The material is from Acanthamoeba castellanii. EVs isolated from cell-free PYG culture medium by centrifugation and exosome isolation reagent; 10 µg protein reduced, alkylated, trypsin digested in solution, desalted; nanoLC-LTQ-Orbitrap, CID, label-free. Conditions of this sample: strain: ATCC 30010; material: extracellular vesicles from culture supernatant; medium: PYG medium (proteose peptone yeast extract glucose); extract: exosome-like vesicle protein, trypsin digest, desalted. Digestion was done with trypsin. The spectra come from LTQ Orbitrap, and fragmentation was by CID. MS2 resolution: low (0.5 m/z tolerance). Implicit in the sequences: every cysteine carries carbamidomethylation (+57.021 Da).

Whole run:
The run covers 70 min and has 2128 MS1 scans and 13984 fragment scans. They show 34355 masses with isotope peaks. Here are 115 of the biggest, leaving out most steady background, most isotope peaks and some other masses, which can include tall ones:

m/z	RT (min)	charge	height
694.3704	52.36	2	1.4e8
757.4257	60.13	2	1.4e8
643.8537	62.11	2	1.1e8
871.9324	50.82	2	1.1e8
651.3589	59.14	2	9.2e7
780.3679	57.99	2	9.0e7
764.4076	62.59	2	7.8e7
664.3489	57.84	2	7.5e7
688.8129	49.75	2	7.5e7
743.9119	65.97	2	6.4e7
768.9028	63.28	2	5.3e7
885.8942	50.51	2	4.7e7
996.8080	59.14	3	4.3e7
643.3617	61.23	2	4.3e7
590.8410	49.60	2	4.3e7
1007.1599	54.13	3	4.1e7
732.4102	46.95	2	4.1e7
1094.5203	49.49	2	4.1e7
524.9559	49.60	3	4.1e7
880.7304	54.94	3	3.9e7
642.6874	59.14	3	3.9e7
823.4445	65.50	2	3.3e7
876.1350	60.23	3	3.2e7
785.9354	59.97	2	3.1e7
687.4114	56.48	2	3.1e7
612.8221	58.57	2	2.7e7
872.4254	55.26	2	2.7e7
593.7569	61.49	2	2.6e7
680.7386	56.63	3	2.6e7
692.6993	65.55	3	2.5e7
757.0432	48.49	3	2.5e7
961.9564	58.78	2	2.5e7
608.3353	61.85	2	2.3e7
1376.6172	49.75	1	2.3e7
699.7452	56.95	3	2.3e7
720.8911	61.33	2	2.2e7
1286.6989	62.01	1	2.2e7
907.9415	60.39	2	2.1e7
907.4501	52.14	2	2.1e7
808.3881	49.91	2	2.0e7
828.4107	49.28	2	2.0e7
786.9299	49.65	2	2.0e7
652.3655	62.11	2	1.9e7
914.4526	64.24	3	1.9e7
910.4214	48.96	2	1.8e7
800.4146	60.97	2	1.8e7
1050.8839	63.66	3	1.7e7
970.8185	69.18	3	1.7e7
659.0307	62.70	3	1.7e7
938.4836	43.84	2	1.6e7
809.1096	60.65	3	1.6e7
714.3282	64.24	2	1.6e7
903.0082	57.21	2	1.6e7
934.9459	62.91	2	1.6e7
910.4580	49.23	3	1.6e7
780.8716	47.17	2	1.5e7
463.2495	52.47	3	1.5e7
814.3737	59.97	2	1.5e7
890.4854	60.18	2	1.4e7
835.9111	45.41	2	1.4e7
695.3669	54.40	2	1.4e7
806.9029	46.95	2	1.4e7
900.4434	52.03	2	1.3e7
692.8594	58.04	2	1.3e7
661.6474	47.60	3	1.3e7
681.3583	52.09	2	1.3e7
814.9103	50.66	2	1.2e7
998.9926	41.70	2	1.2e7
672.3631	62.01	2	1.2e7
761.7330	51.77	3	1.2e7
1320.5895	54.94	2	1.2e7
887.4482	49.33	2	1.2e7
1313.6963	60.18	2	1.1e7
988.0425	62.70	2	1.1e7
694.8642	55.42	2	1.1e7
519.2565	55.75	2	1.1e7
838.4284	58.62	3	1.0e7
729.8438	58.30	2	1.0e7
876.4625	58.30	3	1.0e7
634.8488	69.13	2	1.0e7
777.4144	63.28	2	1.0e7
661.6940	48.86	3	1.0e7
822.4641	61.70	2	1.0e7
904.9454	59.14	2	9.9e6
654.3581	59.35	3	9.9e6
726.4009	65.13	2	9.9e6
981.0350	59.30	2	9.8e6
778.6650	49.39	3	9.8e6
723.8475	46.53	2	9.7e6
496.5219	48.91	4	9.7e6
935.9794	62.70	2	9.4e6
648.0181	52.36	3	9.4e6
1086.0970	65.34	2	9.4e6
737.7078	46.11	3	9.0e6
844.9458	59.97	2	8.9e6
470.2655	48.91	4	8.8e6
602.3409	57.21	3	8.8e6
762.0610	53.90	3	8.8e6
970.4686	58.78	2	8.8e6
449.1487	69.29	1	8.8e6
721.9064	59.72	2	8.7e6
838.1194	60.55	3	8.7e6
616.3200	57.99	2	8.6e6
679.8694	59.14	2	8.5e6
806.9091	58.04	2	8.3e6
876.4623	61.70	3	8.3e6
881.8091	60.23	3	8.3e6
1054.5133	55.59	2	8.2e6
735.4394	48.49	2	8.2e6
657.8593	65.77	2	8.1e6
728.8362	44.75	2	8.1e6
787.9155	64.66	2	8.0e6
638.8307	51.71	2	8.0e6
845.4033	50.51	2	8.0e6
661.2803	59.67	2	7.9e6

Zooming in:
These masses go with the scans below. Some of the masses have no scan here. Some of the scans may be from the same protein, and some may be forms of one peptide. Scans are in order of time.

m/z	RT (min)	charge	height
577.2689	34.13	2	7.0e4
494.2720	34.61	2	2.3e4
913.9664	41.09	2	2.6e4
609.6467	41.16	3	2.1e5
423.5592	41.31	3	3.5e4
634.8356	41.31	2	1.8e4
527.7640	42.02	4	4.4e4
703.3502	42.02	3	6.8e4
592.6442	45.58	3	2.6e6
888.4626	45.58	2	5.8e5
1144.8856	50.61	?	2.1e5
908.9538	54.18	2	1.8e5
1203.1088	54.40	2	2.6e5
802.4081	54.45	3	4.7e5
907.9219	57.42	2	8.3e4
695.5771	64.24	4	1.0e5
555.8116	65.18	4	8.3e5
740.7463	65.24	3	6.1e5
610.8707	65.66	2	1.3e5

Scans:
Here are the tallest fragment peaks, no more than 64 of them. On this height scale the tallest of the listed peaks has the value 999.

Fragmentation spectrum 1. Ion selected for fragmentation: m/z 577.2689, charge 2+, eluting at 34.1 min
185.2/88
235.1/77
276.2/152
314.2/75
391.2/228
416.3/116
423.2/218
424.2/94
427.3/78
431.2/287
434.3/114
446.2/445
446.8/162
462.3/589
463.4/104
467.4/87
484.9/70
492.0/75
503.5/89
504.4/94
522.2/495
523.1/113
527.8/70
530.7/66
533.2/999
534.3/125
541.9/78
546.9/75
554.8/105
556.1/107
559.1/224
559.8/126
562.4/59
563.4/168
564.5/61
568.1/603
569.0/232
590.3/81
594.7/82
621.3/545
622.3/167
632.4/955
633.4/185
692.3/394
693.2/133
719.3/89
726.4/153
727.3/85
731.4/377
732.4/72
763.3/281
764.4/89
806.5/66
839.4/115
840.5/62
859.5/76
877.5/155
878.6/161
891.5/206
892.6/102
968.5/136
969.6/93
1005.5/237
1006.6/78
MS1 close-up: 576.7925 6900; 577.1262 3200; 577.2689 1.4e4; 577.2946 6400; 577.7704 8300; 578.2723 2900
Candidate: DFCVVAADTR
Assignment confidence: almost certain
Source protein: Proteasome subunit beta (ACA1_057790, L8GX50)
Peak labels:
ion	m/z
y2	276.2
y3	391.2
y4	462.3
y5	533.2
y6	632.4
y7	731.4
y8	891.5
y8^2+	446.2
b3	423.2
b4	522.2
b5	621.3
b6	692.3
b7	763.3
a2	235.1
precursor-H2O^2+	568.1
y4 iso1	463.4
b4 iso1	523.1
y5 iso1	534.3
b5 iso1	622.3
y6 iso1	633.4
b6 iso1	693.2
y7 iso1	732.4
b7 iso1	764.4
y8 iso1	892.6

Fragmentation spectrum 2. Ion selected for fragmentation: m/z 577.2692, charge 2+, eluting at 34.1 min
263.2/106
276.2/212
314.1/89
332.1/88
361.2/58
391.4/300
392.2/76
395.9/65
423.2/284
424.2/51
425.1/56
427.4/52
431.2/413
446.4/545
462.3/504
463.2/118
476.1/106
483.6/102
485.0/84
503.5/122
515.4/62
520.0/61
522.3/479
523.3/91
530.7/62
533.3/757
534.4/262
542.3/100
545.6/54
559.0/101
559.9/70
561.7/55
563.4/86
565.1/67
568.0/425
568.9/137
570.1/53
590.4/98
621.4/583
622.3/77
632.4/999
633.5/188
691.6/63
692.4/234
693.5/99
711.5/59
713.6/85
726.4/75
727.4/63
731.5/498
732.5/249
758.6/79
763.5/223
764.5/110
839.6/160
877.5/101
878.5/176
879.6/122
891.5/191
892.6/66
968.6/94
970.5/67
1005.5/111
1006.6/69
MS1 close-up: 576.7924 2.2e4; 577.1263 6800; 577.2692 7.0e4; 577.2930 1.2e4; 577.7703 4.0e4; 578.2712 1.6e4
Same precursor as scan 1 and at about the same time. The peaks in common include scan 1's y2, y3, y4, y5, y6, y7, y8 and y8^2+.
Candidate: DFCVVAADTR
Assignment confidence: almost certain
Source protein: Proteasome subunit beta (ACA1_057790, L8GX50)
Peak labels:
ion	m/z
y2	276.2
y3	391.4
y4	462.3
y5	533.3
y6	632.4
y7	731.5
y8	891.5
y8^2+	446.4
y9^2+	520.0
b2	263.2
b3	423.2
b4	522.3
b5	621.4
b6	692.4
b7	763.5
b8	878.5
y5-H2O	515.4
precursor-H2O^2+	568.0
y3 iso1	392.2
b3 iso1	424.2
y4 iso1	463.2
b4 iso1	523.3
y5 iso1	534.4
b5 iso1	622.3
y6 iso1	633.5
b6 iso1	693.5
y7 iso1	732.5
b7 iso1	764.5
b8 iso1	879.6
y8 iso1	892.6

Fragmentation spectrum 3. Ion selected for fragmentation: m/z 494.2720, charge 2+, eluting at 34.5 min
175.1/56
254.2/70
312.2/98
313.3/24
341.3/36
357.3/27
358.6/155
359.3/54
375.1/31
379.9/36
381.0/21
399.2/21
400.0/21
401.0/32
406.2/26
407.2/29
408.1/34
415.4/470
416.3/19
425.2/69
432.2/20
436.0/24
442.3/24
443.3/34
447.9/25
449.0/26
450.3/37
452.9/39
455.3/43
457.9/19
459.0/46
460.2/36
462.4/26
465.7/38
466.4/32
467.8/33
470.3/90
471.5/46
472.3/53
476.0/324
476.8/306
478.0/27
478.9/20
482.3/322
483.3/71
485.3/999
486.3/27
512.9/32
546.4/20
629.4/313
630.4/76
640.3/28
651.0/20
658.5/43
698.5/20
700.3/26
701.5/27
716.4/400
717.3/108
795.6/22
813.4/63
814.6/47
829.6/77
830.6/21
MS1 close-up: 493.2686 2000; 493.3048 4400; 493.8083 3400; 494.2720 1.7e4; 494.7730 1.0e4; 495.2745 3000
Candidate: GTLSFGIHR
Assignment confidence: almost certain
Source protein: Uncharacterized protein (ACA1_264630, L8H1A7)
Peak labels:
ion	m/z
y1	175.1
y2	312.2
y3	425.2
y4	482.3
y5	629.4
y6	716.4
y6^2+	358.6
y7	829.6
y7^2+	415.4
b4	359.3
b8	813.4
y6-H2O	698.5
b3-H2O	254.2
b4-H2O	341.3
precursor-H2O^2+	485.3
y4 iso1	483.3
y5 iso1	630.4
y6 iso1	717.3
y7 iso1	830.6

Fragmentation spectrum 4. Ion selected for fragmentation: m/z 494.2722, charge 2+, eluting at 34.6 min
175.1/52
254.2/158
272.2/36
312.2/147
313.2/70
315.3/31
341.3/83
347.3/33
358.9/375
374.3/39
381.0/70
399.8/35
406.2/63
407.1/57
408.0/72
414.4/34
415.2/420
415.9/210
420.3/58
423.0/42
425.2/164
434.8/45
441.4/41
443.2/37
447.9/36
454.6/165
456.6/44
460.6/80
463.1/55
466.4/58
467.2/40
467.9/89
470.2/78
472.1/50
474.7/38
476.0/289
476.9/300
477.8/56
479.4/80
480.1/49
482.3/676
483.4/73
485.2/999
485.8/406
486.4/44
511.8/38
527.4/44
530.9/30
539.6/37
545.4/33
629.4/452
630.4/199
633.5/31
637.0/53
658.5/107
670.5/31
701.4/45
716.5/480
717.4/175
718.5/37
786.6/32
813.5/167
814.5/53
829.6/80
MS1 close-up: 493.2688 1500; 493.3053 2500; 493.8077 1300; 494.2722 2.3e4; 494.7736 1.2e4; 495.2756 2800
Same precursor as scan 3 and at about the same time. The peaks in common include that scan's y2, y3, y4, y5, y6, y6^2+, y7 and y7^2+.
Candidate: GTLSFGIHR
Assignment confidence: almost certain
Source protein: Uncharacterized protein (ACA1_264630, L8H1A7)
Peak labels:
ion	m/z
y1	175.1
y2	312.2
y3	425.2
y4	482.3
y5	629.4
y6	716.5
y6^2+	358.9
y7	829.6
y7^2+	415.2
b3	272.2
b8	813.5
b3-H2O	254.2
b4-H2O	341.3
b6-H2O	545.4
b7-H2O	658.5
precursor-H2O^2+	485.2
y4 iso1	483.4
y5 iso1	630.4
y6 iso1	717.4
b8 iso1	814.5

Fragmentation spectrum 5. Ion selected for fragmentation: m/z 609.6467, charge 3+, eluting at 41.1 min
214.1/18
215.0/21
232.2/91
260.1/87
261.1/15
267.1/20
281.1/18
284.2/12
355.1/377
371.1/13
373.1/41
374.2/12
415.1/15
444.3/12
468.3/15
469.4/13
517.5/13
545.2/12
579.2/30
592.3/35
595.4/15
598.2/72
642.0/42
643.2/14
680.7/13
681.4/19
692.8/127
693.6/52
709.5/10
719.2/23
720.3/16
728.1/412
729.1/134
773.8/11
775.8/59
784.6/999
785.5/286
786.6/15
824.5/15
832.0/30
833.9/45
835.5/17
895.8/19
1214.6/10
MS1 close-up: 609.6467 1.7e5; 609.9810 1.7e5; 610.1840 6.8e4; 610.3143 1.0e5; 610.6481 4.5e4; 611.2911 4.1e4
Candidate: CVIATAGMQADQLALHK
Assignment confidence: almost certain
Source protein: Proteasome subunit beta (ACA1_057790, L8GX50)
Peak labels:
ion	m/z
y12^2+	642.0
y13^2+	692.8
y14^2+	728.1
y15^2+	784.6
y16^2+	833.9
b2	260.1
b3	373.1
y2-NH3	267.1
b16-H2O^2+	832.0
a2	232.2
b3-H2O or y6^2+	355.1
b3 iso1	374.2

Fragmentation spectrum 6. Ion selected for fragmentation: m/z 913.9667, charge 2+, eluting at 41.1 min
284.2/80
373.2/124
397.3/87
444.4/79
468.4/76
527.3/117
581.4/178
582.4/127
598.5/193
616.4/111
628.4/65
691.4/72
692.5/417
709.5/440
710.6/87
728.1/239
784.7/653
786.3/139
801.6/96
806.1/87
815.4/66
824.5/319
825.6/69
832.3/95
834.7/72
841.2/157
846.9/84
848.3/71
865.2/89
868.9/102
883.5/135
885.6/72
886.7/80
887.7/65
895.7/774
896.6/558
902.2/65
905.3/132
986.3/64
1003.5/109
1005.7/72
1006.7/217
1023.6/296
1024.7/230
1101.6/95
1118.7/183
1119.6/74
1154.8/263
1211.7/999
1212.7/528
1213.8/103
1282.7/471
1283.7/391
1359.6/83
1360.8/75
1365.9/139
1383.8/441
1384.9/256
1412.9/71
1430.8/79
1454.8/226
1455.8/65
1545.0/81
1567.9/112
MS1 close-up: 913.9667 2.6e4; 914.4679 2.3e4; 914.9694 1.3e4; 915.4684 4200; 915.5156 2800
The same neutral mass as scan 5, in a different charge state and at about the same time. The peaks in common include scan 5's b3, y13^2+, y14^2+ and y15^2+.
Candidate: CVIATAGMQADQLALHK
Assignment confidence: almost certain
Source protein: Proteasome subunit beta (ACA1_057790, L8GX50)
Peak labels:
ion	m/z
y2	284.2
y3	397.3
y4	468.4
y5	581.4
y6	709.5
y7	824.5
y8	895.7
y9	1023.6
y10	1154.8
y11	1211.7
y12	1282.7
y13	1383.8
y13^2+	692.5
y14	1454.8
y14^2+	728.1
y15	1567.9
y15^2+	784.7
b3	373.2
b4	444.4
b6	616.4
b10	1003.5
b11	1118.7
b13	1359.6
b14	1430.8
y6-H2O	691.4
y9-H2O	1005.7
y9-NH3	1006.7
y13-H2O	1365.9
b5-H2O	527.3
b6-H2O	598.5
b8-H2O	786.3
b11-NH3	1101.6
b14-H2O	1412.9
precursor-H2O^2+	905.3
y6 iso1	710.6
y7 iso1	825.6
y8 iso1	896.6
y9 iso1	1024.7
b11 iso1	1119.6
y11 iso1	1212.7
y12 iso1	1283.7
y13 iso1	1384.9
y14 iso1	1455.8

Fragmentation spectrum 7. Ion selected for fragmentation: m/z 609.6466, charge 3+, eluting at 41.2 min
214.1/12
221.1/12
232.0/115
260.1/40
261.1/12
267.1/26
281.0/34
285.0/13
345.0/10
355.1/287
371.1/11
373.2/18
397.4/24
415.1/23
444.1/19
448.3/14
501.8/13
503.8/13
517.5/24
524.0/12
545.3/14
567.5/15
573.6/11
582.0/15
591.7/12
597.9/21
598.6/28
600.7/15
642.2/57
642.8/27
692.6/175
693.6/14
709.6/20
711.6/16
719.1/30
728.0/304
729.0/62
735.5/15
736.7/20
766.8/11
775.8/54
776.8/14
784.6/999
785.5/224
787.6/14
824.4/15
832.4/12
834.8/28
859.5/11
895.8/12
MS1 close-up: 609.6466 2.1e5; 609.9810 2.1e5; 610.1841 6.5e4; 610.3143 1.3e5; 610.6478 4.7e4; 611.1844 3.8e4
Same precursor as scan 5 and at about the same time. The peaks in common include scan 5's b2, y12^2+, y13^2+, y14^2+ and y15^2+.
Candidate: CVIATAGMQADQLALHK
Assignment confidence: almost certain
Source protein: Proteasome subunit beta (ACA1_057790, L8GX50)
Peak labels:
ion	m/z
y3	397.4
y6	709.6
y12^2+	642.2
y13^2+	692.6
y14^2+	728.0
y15^2+	784.6
b2	260.1
y14-H2O^2+	719.1
a2	232.0
b3-H2O or y6^2+	355.1

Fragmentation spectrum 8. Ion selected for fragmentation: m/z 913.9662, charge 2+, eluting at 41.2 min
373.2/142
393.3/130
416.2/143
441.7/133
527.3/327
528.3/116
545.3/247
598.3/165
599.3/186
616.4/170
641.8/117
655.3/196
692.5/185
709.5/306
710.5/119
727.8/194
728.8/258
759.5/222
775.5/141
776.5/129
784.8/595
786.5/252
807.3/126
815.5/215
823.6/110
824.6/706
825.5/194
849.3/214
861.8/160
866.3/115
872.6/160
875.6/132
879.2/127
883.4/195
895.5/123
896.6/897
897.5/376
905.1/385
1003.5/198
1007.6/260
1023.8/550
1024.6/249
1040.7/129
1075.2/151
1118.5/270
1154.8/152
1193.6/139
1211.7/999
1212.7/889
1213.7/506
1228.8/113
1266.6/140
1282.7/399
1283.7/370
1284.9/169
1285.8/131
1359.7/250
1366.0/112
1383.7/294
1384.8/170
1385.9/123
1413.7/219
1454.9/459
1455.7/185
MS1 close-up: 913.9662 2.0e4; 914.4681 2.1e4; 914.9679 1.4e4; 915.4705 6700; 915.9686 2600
Same precursor as scan 6 and at about the same time. Shared peaks include that scan's y7, y8, y9, y11, y12, y13, y14 and y15^2+.
Candidate: CVIATAGMQADQLALHK
Assignment confidence: almost certain
Source protein: Proteasome subunit beta (ACA1_057790, L8GX50)
Peak labels:
ion	m/z
y6	709.5
y7	824.6
y8	895.5
y9	1023.8
y11	1211.7
y12	1282.7
y13	1383.7
y14	1454.9
y15^2+	784.8
b3	373.2
b5	545.3
b6	616.4
b10	1003.5
b11	1118.5
b13	1359.7
y11-H2O	1193.6
b5-H2O	527.3
b6-H2O	598.3
b8-H2O	786.5
b14-NH3	1413.7
a4	416.2
y13^2+ or y6-NH3	692.5
precursor-H2O^2+	905.1
b5-H2O iso1	528.3
y6 iso1	710.5
y7 iso1	825.5
y9 iso1	1024.6
y11 iso1	1212.7
y12 iso1	1283.7
y13 iso1	1384.8
y14 iso1	1455.7

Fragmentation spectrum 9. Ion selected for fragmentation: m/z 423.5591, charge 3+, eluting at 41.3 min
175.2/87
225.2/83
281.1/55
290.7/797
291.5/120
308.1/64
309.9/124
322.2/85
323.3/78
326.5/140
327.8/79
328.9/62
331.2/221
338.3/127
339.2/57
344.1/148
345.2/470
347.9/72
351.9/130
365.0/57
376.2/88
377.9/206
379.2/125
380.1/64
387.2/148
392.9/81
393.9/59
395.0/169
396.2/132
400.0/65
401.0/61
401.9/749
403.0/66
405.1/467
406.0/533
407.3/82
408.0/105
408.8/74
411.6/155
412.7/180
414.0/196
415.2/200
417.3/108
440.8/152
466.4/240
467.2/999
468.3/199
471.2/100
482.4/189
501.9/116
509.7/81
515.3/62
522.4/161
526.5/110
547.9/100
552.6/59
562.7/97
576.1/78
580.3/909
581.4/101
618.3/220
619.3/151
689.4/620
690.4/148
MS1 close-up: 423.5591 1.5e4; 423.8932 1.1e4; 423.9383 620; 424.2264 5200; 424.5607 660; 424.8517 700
Candidate: KNLDFALEYR
Assignment confidence: almost certain
Source protein: Uncharacterized protein (ACA1_264630, L8H1A7)
Peak labels:
ion	m/z
y1	175.2
y3	467.2
y4	580.3
y4^2+	290.7
y6^2+	400.0
b4	471.2
b5	618.3
b5^2+	309.9
b6	689.4
b6^2+	345.2
b7^2+	401.9
b8^2+	466.4
b9^2+	547.9
y2 or b3-H2O	338.3
y3 iso1	468.3
y4 iso1	581.4
b6 iso1	690.4

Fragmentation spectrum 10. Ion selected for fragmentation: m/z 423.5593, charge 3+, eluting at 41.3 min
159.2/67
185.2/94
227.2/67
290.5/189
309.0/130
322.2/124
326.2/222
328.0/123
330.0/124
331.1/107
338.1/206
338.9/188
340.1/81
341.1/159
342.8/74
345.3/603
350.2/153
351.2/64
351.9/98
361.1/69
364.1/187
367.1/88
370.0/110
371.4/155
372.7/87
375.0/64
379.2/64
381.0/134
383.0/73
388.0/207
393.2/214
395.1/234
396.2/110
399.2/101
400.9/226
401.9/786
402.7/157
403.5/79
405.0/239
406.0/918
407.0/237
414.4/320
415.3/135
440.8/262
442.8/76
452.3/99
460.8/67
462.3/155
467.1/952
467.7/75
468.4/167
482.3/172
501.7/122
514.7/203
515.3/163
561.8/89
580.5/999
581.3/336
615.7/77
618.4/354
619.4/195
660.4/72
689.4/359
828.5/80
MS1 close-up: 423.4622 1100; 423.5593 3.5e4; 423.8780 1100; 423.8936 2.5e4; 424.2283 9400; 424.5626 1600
Candidate: KNLDFALEYR
Assignment confidence: about even
Source protein: Uncharacterized protein (ACA1_264630, L8H1A7), if the peptide is right
Peak labels:
ion	m/z
y2	338.1
y3	467.1
y4	580.5
y5^2+	326.2
b5	618.4
b6	689.4
b6^2+	345.3
b7^2+	401.9
y4 iso1	581.3

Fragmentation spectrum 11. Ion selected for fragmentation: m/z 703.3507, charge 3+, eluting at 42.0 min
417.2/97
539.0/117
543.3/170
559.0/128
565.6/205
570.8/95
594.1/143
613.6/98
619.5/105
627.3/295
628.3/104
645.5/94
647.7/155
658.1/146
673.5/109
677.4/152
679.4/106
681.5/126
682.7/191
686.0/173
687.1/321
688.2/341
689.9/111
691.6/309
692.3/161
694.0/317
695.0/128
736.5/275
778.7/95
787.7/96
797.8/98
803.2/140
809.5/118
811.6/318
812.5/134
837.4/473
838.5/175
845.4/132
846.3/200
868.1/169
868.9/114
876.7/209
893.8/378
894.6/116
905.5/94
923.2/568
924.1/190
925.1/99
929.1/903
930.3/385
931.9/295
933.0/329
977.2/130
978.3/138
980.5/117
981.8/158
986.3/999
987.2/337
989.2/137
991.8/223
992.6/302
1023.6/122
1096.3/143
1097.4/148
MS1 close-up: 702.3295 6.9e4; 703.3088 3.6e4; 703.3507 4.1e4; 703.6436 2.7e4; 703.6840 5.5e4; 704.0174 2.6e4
Candidate: HNAIVCNIGHFDNEIQVK
Assignment confidence: almost certain
Source protein: Adenosylhomocysteinase (ACA1_054200, L8H6B5)
Peak labels:
ion	m/z
y7	845.4
y8	992.6
y9^2+	565.6
y13^2+	787.7
y14^2+	837.4
y15^2+	893.8
y16^2+	929.1
y17^2+	986.3
b7	809.5
b10^2+	559.0
b12^2+	689.9
b14^2+	811.6
b15^2+	868.1
b16^2+	931.9
b17^2+	981.8

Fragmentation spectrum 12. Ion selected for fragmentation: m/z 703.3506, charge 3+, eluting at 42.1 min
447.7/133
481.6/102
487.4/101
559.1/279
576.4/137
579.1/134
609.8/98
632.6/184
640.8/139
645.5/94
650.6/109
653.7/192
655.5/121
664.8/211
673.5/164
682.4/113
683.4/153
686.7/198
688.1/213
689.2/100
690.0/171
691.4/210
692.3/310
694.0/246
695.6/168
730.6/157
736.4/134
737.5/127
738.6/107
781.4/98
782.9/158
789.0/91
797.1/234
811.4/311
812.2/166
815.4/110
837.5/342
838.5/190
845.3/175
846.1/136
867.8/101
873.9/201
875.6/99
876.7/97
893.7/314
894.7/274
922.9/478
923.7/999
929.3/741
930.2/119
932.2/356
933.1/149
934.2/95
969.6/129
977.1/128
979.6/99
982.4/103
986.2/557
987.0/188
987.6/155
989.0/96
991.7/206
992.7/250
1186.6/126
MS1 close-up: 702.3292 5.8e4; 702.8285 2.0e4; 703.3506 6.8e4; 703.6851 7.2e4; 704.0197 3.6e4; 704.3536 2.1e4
Same precursor as scan 11 and at about the same time. The peaks in common include that scan's b10^2+, b12^2+, b14^2+, b16^2+, y8, y15^2+, y16^2+ and y17^2+.
Candidate: HNAIVCNIGHFDNEIQVK
Assignment confidence: almost certain
Source protein: Adenosylhomocysteinase (ACA1_054200, L8H6B5)
Peak labels:
ion	m/z
y4	487.4
y6	730.6
y8	992.7
y10	1186.6
y11^2+	650.6
y15^2+	893.7
y16^2+	929.3
y17^2+	986.2
b6	695.6
b9	979.6
b10^2+	559.1
b11^2+	632.6
b12^2+	690.0
b14^2+	811.4
b16^2+	932.2

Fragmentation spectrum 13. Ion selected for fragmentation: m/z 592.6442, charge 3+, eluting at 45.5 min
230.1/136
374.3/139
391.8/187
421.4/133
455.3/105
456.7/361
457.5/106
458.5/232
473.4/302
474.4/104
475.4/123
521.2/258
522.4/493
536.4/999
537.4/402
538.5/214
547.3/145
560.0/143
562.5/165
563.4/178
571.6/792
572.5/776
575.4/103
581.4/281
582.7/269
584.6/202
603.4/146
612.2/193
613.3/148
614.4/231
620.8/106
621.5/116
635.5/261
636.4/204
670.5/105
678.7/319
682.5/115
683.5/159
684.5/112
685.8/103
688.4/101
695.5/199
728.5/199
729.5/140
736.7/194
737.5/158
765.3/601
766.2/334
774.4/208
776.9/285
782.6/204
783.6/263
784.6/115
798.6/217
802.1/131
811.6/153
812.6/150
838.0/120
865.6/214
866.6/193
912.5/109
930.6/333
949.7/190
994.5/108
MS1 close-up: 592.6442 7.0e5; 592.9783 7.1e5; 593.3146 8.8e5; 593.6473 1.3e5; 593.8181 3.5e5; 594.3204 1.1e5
Candidate: TKPELNVEETVDFVR
Assignment confidence: almost certain
Source protein: Proteasome subunit beta (ACA1_057790, L8GX50)
Peak labels:
ion	m/z
y3	421.4
y4	536.4
y5	635.5
y6	736.7
y7	865.6
y8	994.5
y14^2+	838.0
b6	683.5
b7	782.6
b7^2+	391.8
b8^2+	456.7
b10^2+	571.6
b12^2+	678.7
y4 iso1	537.4

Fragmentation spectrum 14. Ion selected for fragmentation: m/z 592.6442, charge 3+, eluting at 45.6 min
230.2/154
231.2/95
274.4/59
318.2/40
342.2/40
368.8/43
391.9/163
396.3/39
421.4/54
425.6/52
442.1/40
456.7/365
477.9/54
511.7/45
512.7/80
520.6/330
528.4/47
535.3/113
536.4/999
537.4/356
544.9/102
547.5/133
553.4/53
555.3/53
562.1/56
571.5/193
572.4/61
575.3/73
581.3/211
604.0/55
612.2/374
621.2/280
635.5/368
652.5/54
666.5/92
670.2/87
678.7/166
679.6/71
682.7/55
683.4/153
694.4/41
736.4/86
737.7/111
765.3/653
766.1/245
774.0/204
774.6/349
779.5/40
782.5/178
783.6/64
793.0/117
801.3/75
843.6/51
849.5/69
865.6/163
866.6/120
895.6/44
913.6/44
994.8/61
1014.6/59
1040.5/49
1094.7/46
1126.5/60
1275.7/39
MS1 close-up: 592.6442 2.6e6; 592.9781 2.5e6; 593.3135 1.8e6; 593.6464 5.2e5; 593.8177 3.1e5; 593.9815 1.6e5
Same precursor as scan 13 and at about the same time. The peaks in common include scan 13's b8^2+, b10^2+, b12^2+, y3, y4, y5, y6 and y7.
Candidate: TKPELNVEETVDFVR
Assignment confidence: almost certain
Source protein: Proteasome subunit beta (ACA1_057790, L8GX50)
Peak labels:
ion	m/z
y2	274.4
y3	421.4
y4	536.4
y5	635.5
y6	736.4
y6^2+	368.8
y7	865.6
y9^2+	547.5
y13^2+	774.0
b2	230.2
b6	683.4
b7	782.5
b7^2+	391.9
b8^2+	456.7
b9	1040.5
b9^2+	520.6
b10^2+	571.5
b11^2+	621.2
b12^2+	678.7
b6-NH3	666.5
b11-H2O^2+	612.2
y4 iso1	537.4
b7 iso1	783.6

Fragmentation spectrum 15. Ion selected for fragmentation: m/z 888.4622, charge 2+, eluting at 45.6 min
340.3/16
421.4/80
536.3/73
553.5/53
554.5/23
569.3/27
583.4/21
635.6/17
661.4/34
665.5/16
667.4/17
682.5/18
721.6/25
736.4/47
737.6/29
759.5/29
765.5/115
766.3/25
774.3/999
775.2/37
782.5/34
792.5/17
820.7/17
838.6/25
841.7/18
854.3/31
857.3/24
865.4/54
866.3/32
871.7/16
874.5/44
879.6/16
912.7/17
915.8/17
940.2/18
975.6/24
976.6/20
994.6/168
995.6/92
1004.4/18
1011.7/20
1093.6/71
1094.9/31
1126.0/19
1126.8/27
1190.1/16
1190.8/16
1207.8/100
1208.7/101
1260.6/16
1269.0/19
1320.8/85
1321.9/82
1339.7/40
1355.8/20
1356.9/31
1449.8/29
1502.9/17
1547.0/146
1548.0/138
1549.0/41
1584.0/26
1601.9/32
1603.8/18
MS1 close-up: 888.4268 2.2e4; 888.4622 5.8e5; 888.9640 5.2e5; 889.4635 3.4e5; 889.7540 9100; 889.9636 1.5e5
The same neutral mass as scan 13, in a different charge state and at about the same time. The peaks in common include that scan's b7, y3, y4, y6, y7 and y8.
Candidate: TKPELNVEETVDFVR
Assignment confidence: almost certain
Source protein: Proteasome subunit beta (ACA1_057790, L8GX50)
Peak labels:
ion	m/z
y3	421.4
y4	536.3
y6	736.4
y7	865.4
y8	994.6
y9	1093.6
y10	1207.8
y11	1320.8
y12	1449.8
y13	1547.0
y13^2+	774.3
b5	569.3
b7	782.5
b12	1355.8
b14	1601.9
b6-H2O	665.5
b7-NH3	765.5
b14-H2O	1584.0
b7-NH3 iso1	766.3
y7 iso1	866.3
y8 iso1	995.6
y11 iso1	1321.9
y13 iso1	1548.0

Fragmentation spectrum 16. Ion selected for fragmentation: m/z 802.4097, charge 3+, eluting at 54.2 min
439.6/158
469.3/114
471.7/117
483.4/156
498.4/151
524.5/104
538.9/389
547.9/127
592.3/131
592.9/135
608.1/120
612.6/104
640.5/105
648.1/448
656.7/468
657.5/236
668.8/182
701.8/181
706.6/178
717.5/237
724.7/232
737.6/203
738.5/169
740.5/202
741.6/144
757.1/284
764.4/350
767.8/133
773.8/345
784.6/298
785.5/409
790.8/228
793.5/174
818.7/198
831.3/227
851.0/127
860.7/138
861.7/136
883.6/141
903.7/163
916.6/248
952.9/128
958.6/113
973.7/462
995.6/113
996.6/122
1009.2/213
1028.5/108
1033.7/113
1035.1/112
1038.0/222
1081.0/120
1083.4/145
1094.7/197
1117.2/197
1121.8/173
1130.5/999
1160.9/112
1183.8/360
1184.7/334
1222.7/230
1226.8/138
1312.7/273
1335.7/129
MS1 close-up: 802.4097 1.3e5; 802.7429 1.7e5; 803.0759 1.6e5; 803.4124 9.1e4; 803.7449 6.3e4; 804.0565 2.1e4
Candidate: YSSSGTGNQLVQPLLDNQIGWK
Assignment confidence: highly likely
Source protein: Proteasome subunit beta (ACA1_057790, L8GX50)
Peak labels:
ion	m/z
y7	860.7
y8	973.7
y10	1183.8
y11^2+	656.7
y15^2+	883.6
b7	640.5
b10	995.6
b11	1094.7
b11^2+	547.9
b12	1222.7
b15^2+	773.8
b16^2+	831.3
b21^2+	1130.5
b11-H2O^2+	538.9
b15-H2O^2+	764.4
y10 iso1	1184.7

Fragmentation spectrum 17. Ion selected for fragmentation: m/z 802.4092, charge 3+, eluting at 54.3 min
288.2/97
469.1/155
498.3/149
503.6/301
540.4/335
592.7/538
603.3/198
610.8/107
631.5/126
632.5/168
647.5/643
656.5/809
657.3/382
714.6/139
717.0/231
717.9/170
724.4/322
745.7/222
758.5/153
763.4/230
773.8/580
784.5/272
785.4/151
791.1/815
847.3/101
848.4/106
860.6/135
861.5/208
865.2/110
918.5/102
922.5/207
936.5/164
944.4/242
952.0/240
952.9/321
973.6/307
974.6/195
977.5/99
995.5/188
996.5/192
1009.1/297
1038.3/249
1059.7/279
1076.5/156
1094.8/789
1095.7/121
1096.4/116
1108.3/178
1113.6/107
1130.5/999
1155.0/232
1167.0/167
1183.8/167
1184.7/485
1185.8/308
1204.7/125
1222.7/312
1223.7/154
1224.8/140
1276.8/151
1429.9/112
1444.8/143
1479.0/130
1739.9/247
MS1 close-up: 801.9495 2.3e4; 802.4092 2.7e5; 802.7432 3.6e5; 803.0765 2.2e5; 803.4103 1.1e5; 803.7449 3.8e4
The same precursor as scan 16 and at about the same time. Shared peaks include that scan's b11, b12, b15^2+, b21^2+, y7, y8, y10 and y11^2+.
Candidate: YSSSGTGNQLVQPLLDNQIGWK
Assignment confidence: highly likely
Source protein: Proteasome subunit beta (ACA1_057790, L8GX50)
Peak labels:
ion	m/z
y4	503.6
y5	631.5
y6	745.7
y7	860.6
y8	973.6
y10	1183.8
y10^2+	592.7
y11^2+	656.5
b10	995.5
b11	1094.8
b12	1222.7
b14^2+	717.0
b15^2+	773.8
b18^2+	952.0
b21^2+	1130.5
b10-H2O	977.5
b12-H2O	1204.7
y8 iso1	974.6
b11 iso1	1095.7
b12 iso1	1223.7

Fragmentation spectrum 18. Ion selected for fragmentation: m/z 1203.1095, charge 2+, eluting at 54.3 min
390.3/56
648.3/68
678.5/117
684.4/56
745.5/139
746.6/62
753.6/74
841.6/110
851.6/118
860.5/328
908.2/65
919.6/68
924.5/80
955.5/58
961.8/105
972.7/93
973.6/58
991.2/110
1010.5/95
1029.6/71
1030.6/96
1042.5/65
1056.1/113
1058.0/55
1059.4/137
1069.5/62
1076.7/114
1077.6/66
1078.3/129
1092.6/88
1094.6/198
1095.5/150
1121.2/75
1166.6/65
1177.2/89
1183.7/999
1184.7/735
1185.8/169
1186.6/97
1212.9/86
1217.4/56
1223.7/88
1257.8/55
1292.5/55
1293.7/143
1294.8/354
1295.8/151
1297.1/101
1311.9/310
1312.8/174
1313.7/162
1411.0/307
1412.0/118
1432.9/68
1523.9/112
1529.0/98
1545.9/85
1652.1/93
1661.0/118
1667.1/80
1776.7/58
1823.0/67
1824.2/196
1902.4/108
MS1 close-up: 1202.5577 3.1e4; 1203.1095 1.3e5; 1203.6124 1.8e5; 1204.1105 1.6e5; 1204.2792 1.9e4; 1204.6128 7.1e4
Same neutral mass as scan 17, at another charge and at about the same time. The peaks in common include that scan's b11, y6, y7, y8 and y10.
Candidate: YSSSGTGNQLVQPLLDNQIGWK
Assignment confidence: almost certain
Source protein: Proteasome subunit beta (ACA1_057790, L8GX50)
Peak labels:
ion	m/z
y3	390.3
y6	745.5
y7	860.5
y8	973.6
y10	1183.7
y11	1311.9
y12	1411.0
y13	1523.9
y14	1652.1
y16	1823.0
y18^2+	991.2
y20^2+	1078.3
b11	1094.6
b14	1432.9
b15	1545.9
b16	1661.0
y8-H2O	955.5
y10-NH3	1166.6
y11-H2O	1293.7
y11-NH3	1294.8
y13-H2O^2+	753.6
b11-H2O	1076.7
y6 iso1	746.6
b11 iso1	1095.5
y10 iso1	1184.7
y11-NH3 iso1	1295.8
y11 iso1	1312.8
y12 iso1	1412.0

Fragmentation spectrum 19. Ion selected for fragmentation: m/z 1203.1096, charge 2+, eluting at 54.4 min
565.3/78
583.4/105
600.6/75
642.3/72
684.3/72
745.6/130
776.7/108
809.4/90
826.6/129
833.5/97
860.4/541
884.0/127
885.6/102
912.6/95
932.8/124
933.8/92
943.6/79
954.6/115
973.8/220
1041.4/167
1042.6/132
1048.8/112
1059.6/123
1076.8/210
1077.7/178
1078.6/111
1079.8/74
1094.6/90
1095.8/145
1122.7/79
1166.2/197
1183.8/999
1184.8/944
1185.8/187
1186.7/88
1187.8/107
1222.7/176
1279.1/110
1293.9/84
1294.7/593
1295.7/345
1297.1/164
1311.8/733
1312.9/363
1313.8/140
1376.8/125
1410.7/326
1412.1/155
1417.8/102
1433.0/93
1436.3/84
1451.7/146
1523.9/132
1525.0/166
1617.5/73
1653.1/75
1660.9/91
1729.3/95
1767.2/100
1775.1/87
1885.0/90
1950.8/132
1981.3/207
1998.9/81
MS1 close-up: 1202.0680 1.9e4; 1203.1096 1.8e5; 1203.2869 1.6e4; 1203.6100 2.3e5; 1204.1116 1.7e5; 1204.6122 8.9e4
Same precursor as scan 18 and at about the same time. The peaks in common include scan 18's b16, y6, y7, y8, y10, y11, y12 and y13.
Candidate: YSSSGTGNQLVQPLLDNQIGWK
Assignment confidence: almost certain
Source protein: Proteasome subunit beta (ACA1_057790, L8GX50)
Peak labels:
ion	m/z
y6	745.6
y7	860.4
y8	973.8
y10	1183.8
y11	1311.8
y12	1410.7
y13	1523.9
y14^2+	826.6
y18	1981.3
b6	583.4
b11	1094.6
b12	1222.7
b14	1433.0
b16	1660.9
b17	1775.1
y11-NH3	1294.7
b6-H2O	565.3
b18-H2O	1885.0
y10 iso1	1184.8
y11-NH3 iso1	1295.7
y11 iso1	1312.9

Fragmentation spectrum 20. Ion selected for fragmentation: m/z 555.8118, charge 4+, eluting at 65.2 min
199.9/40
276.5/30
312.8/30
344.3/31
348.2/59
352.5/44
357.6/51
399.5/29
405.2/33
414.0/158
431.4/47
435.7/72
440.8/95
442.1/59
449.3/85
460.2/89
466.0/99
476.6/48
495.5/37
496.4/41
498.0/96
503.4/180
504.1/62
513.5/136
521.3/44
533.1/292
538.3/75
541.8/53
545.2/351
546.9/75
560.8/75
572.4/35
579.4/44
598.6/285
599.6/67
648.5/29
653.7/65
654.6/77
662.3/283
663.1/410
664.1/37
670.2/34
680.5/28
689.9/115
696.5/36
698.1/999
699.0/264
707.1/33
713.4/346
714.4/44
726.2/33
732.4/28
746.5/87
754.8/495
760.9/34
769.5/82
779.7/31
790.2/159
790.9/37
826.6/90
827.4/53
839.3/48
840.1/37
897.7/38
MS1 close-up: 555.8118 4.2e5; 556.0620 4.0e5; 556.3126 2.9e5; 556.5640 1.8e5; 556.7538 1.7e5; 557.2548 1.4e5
Candidate: KPMSTPAIAQMLATILYSKR
Assignment confidence: almost certain
Source protein: Proteasome subunit beta (ACA1_057790, L8GX50)
Peak labels:
ion	m/z
y7^2+	440.8
y9^2+	533.1
y10^2+	598.6
y12^2+	698.1
y12^3+	466.0
y13^2+	754.8
y13^3+	503.4
y14^2+	790.2
b5	545.2
b7	713.4
b8	826.6
b8^2+	414.0
b9^2+	449.3
b10^2+	513.5
b7 iso1	714.4
b8 iso1	827.4

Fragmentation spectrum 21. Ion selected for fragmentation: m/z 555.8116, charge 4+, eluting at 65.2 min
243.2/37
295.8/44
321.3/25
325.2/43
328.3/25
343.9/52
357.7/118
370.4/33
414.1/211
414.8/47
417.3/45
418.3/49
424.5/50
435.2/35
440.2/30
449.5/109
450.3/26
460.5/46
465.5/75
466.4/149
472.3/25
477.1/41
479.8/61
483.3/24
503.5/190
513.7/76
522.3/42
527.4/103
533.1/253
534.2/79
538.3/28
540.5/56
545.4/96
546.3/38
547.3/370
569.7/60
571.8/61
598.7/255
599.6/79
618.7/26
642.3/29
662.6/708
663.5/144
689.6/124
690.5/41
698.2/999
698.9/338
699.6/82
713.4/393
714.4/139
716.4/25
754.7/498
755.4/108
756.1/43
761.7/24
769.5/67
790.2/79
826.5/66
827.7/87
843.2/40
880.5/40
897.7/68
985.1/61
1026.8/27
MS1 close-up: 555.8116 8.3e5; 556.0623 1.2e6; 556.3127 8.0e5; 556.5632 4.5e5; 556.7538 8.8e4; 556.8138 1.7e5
Same precursor as scan 20 and at about the same time. Shared peaks include scan 20's b8^2+, b9^2+, y9^2+, y10^2+, y12^2+, y13^2+, y13^3+ and y14^2+.
Candidate: KPMSTPAIAQMLATILYSKR
Assignment confidence: highly likely
Source protein: Proteasome subunit beta (ACA1_057790, L8GX50)
Peak labels:
ion	m/z
y9^2+	533.1
y10^2+	598.7
y11^2+	662.6
y12^2+	698.2
y13^2+	754.7
y13^3+	503.5
y14^2+	790.2
b5	545.4
b6	642.3
b7	713.4
b8	826.5
b8^2+	414.1
b9	897.7
b9^2+	449.5
b5-H2O or y14^3+	527.4
b5 iso1	546.3
b7 iso1	714.4

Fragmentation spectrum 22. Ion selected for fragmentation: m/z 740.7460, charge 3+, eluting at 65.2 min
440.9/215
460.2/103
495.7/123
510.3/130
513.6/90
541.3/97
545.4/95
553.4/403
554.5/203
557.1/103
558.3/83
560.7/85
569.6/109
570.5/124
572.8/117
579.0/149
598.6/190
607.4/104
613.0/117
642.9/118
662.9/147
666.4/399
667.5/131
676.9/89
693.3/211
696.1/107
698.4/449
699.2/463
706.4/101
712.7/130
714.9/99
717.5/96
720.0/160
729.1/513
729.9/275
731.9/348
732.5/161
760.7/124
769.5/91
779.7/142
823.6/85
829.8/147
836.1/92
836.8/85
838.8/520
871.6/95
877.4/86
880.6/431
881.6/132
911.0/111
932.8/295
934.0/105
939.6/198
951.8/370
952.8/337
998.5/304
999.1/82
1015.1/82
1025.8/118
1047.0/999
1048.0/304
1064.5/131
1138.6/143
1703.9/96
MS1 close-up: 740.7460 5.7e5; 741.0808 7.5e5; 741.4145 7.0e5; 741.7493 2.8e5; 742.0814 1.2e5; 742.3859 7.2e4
The same neutral mass as scan 20, at another charge and at about the same time. The peaks in common include that scan's b5, b10^2+, y7^2+ and y10^2+.
Candidate: KPMSTPAIAQMLATILYSKR
Assignment confidence: almost certain
Source protein: Proteasome subunit beta (ACA1_057790, L8GX50)
Peak labels:
ion	m/z
y4	553.4
y5	666.4
y6	779.7
y7	880.6
y7^2+	440.9
y8	951.8
y9	1064.5
y10^2+	598.6
y15^2+	838.8
y17^2+	932.8
y18^2+	998.5
y19^2+	1047.0
b5	545.4
b10^2+	513.6
b11^2+	579.0
b11-H2O	1138.6
b14-H2O^2+	712.7
y5 iso1	667.5
y7 iso1	881.6

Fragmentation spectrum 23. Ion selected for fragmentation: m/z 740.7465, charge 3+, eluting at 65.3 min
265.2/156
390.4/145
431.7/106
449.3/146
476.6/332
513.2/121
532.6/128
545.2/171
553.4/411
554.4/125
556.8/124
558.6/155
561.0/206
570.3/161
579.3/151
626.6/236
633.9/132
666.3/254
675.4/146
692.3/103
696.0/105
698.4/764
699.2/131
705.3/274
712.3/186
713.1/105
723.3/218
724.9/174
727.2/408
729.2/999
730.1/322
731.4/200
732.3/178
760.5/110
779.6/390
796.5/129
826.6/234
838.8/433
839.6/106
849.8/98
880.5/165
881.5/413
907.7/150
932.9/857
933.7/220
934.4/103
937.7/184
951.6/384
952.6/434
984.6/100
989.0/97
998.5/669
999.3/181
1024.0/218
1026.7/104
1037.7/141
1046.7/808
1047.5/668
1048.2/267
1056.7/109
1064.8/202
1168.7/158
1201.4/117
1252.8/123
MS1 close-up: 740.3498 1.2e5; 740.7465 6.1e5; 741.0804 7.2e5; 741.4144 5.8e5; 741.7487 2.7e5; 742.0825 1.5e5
The same precursor as scan 22 and at about the same time. The peaks in common include that scan's y4, y6, y8, y9, y15^2+, y17^2+, y18^2+ and y19^2+.
Candidate: KPMSTPAIAQMLATILYSKR
Assignment confidence: almost certain
Source protein: Proteasome subunit beta (ACA1_057790, L8GX50)
Peak labels:
ion	m/z
y4	553.4
y6	779.6
y8	951.6
y8^2+	476.6
y9	1064.8
y15^2+	838.8
y17^2+	932.9
y18^2+	998.5
y19^2+	1046.7
b8	826.6
b9^2+	449.3
b19^2+	1024.0
b12-H2O^2+	626.6
y3 or y6^2+	390.4
y12^2+ or y19^3+	698.4
y7 or b9-NH3	880.5
y4 iso1	554.4

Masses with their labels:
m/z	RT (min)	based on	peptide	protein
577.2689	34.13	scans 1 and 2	DFCVVAADTR	Proteasome subunit beta (L8GX50)
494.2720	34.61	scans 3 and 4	GTLSFGIHR	Uncharacterized protein (L8H1A7)
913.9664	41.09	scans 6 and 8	CVIATAGMQADQLALHK	Proteasome subunit beta (L8GX50)
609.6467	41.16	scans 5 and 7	CVIATAGMQADQLALHK	Proteasome subunit beta (L8GX50)
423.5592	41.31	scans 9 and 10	KNLDFALEYR	Uncharacterized protein (L8H1A7)
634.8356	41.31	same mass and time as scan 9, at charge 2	KNLDFALEYR	Uncharacterized protein (L8H1A7)
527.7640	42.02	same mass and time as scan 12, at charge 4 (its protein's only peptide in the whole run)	HNAIVCNIGHFDNEIQVK	Adenosylhomocysteinase (L8H6B5) (rests on one peptide)
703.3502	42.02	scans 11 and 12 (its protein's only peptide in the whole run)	HNAIVCNIGHFDNEIQVK	Adenosylhomocysteinase (L8H6B5) (rests on one peptide)
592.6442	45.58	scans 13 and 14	TKPELNVEETVDFVR	Proteasome subunit beta (L8GX50)
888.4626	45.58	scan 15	TKPELNVEETVDFVR	Proteasome subunit beta (L8GX50)
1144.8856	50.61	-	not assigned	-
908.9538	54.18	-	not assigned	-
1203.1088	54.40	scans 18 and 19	YSSSGTGNQLVQPLLDNQIGWK	Proteasome subunit beta (L8GX50)
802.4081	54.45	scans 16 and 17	YSSSGTGNQLVQPLLDNQIGWK	Proteasome subunit beta (L8GX50)
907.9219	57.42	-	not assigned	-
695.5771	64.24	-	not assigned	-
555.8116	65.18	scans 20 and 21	KPMSTPAIAQMLATILYSKR	Proteasome subunit beta (L8GX50)
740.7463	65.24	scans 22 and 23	KPMSTPAIAQMLATILYSKR	Proteasome subunit beta (L8GX50)
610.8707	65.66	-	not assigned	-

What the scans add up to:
- Scans 1, 2, 5, 6, 7, 8, 13, 14, 15, 16, 17, 18, 19, 20, 21, 22 and 23: 5 peptides of Proteasome subunit beta (ACA1_057790, L8GX50). These scans cover residues 41-50, 72-88, 103-122, 157-178 and 185-199 of its 236 residues.
- Scans 3, 4 and 9: 2 peptides of Uncharacterized protein (ACA1_264630, L8H1A7). These scans cover residues 20-29 and 91-99 of its 183 residues. Scan 10 may belong here too.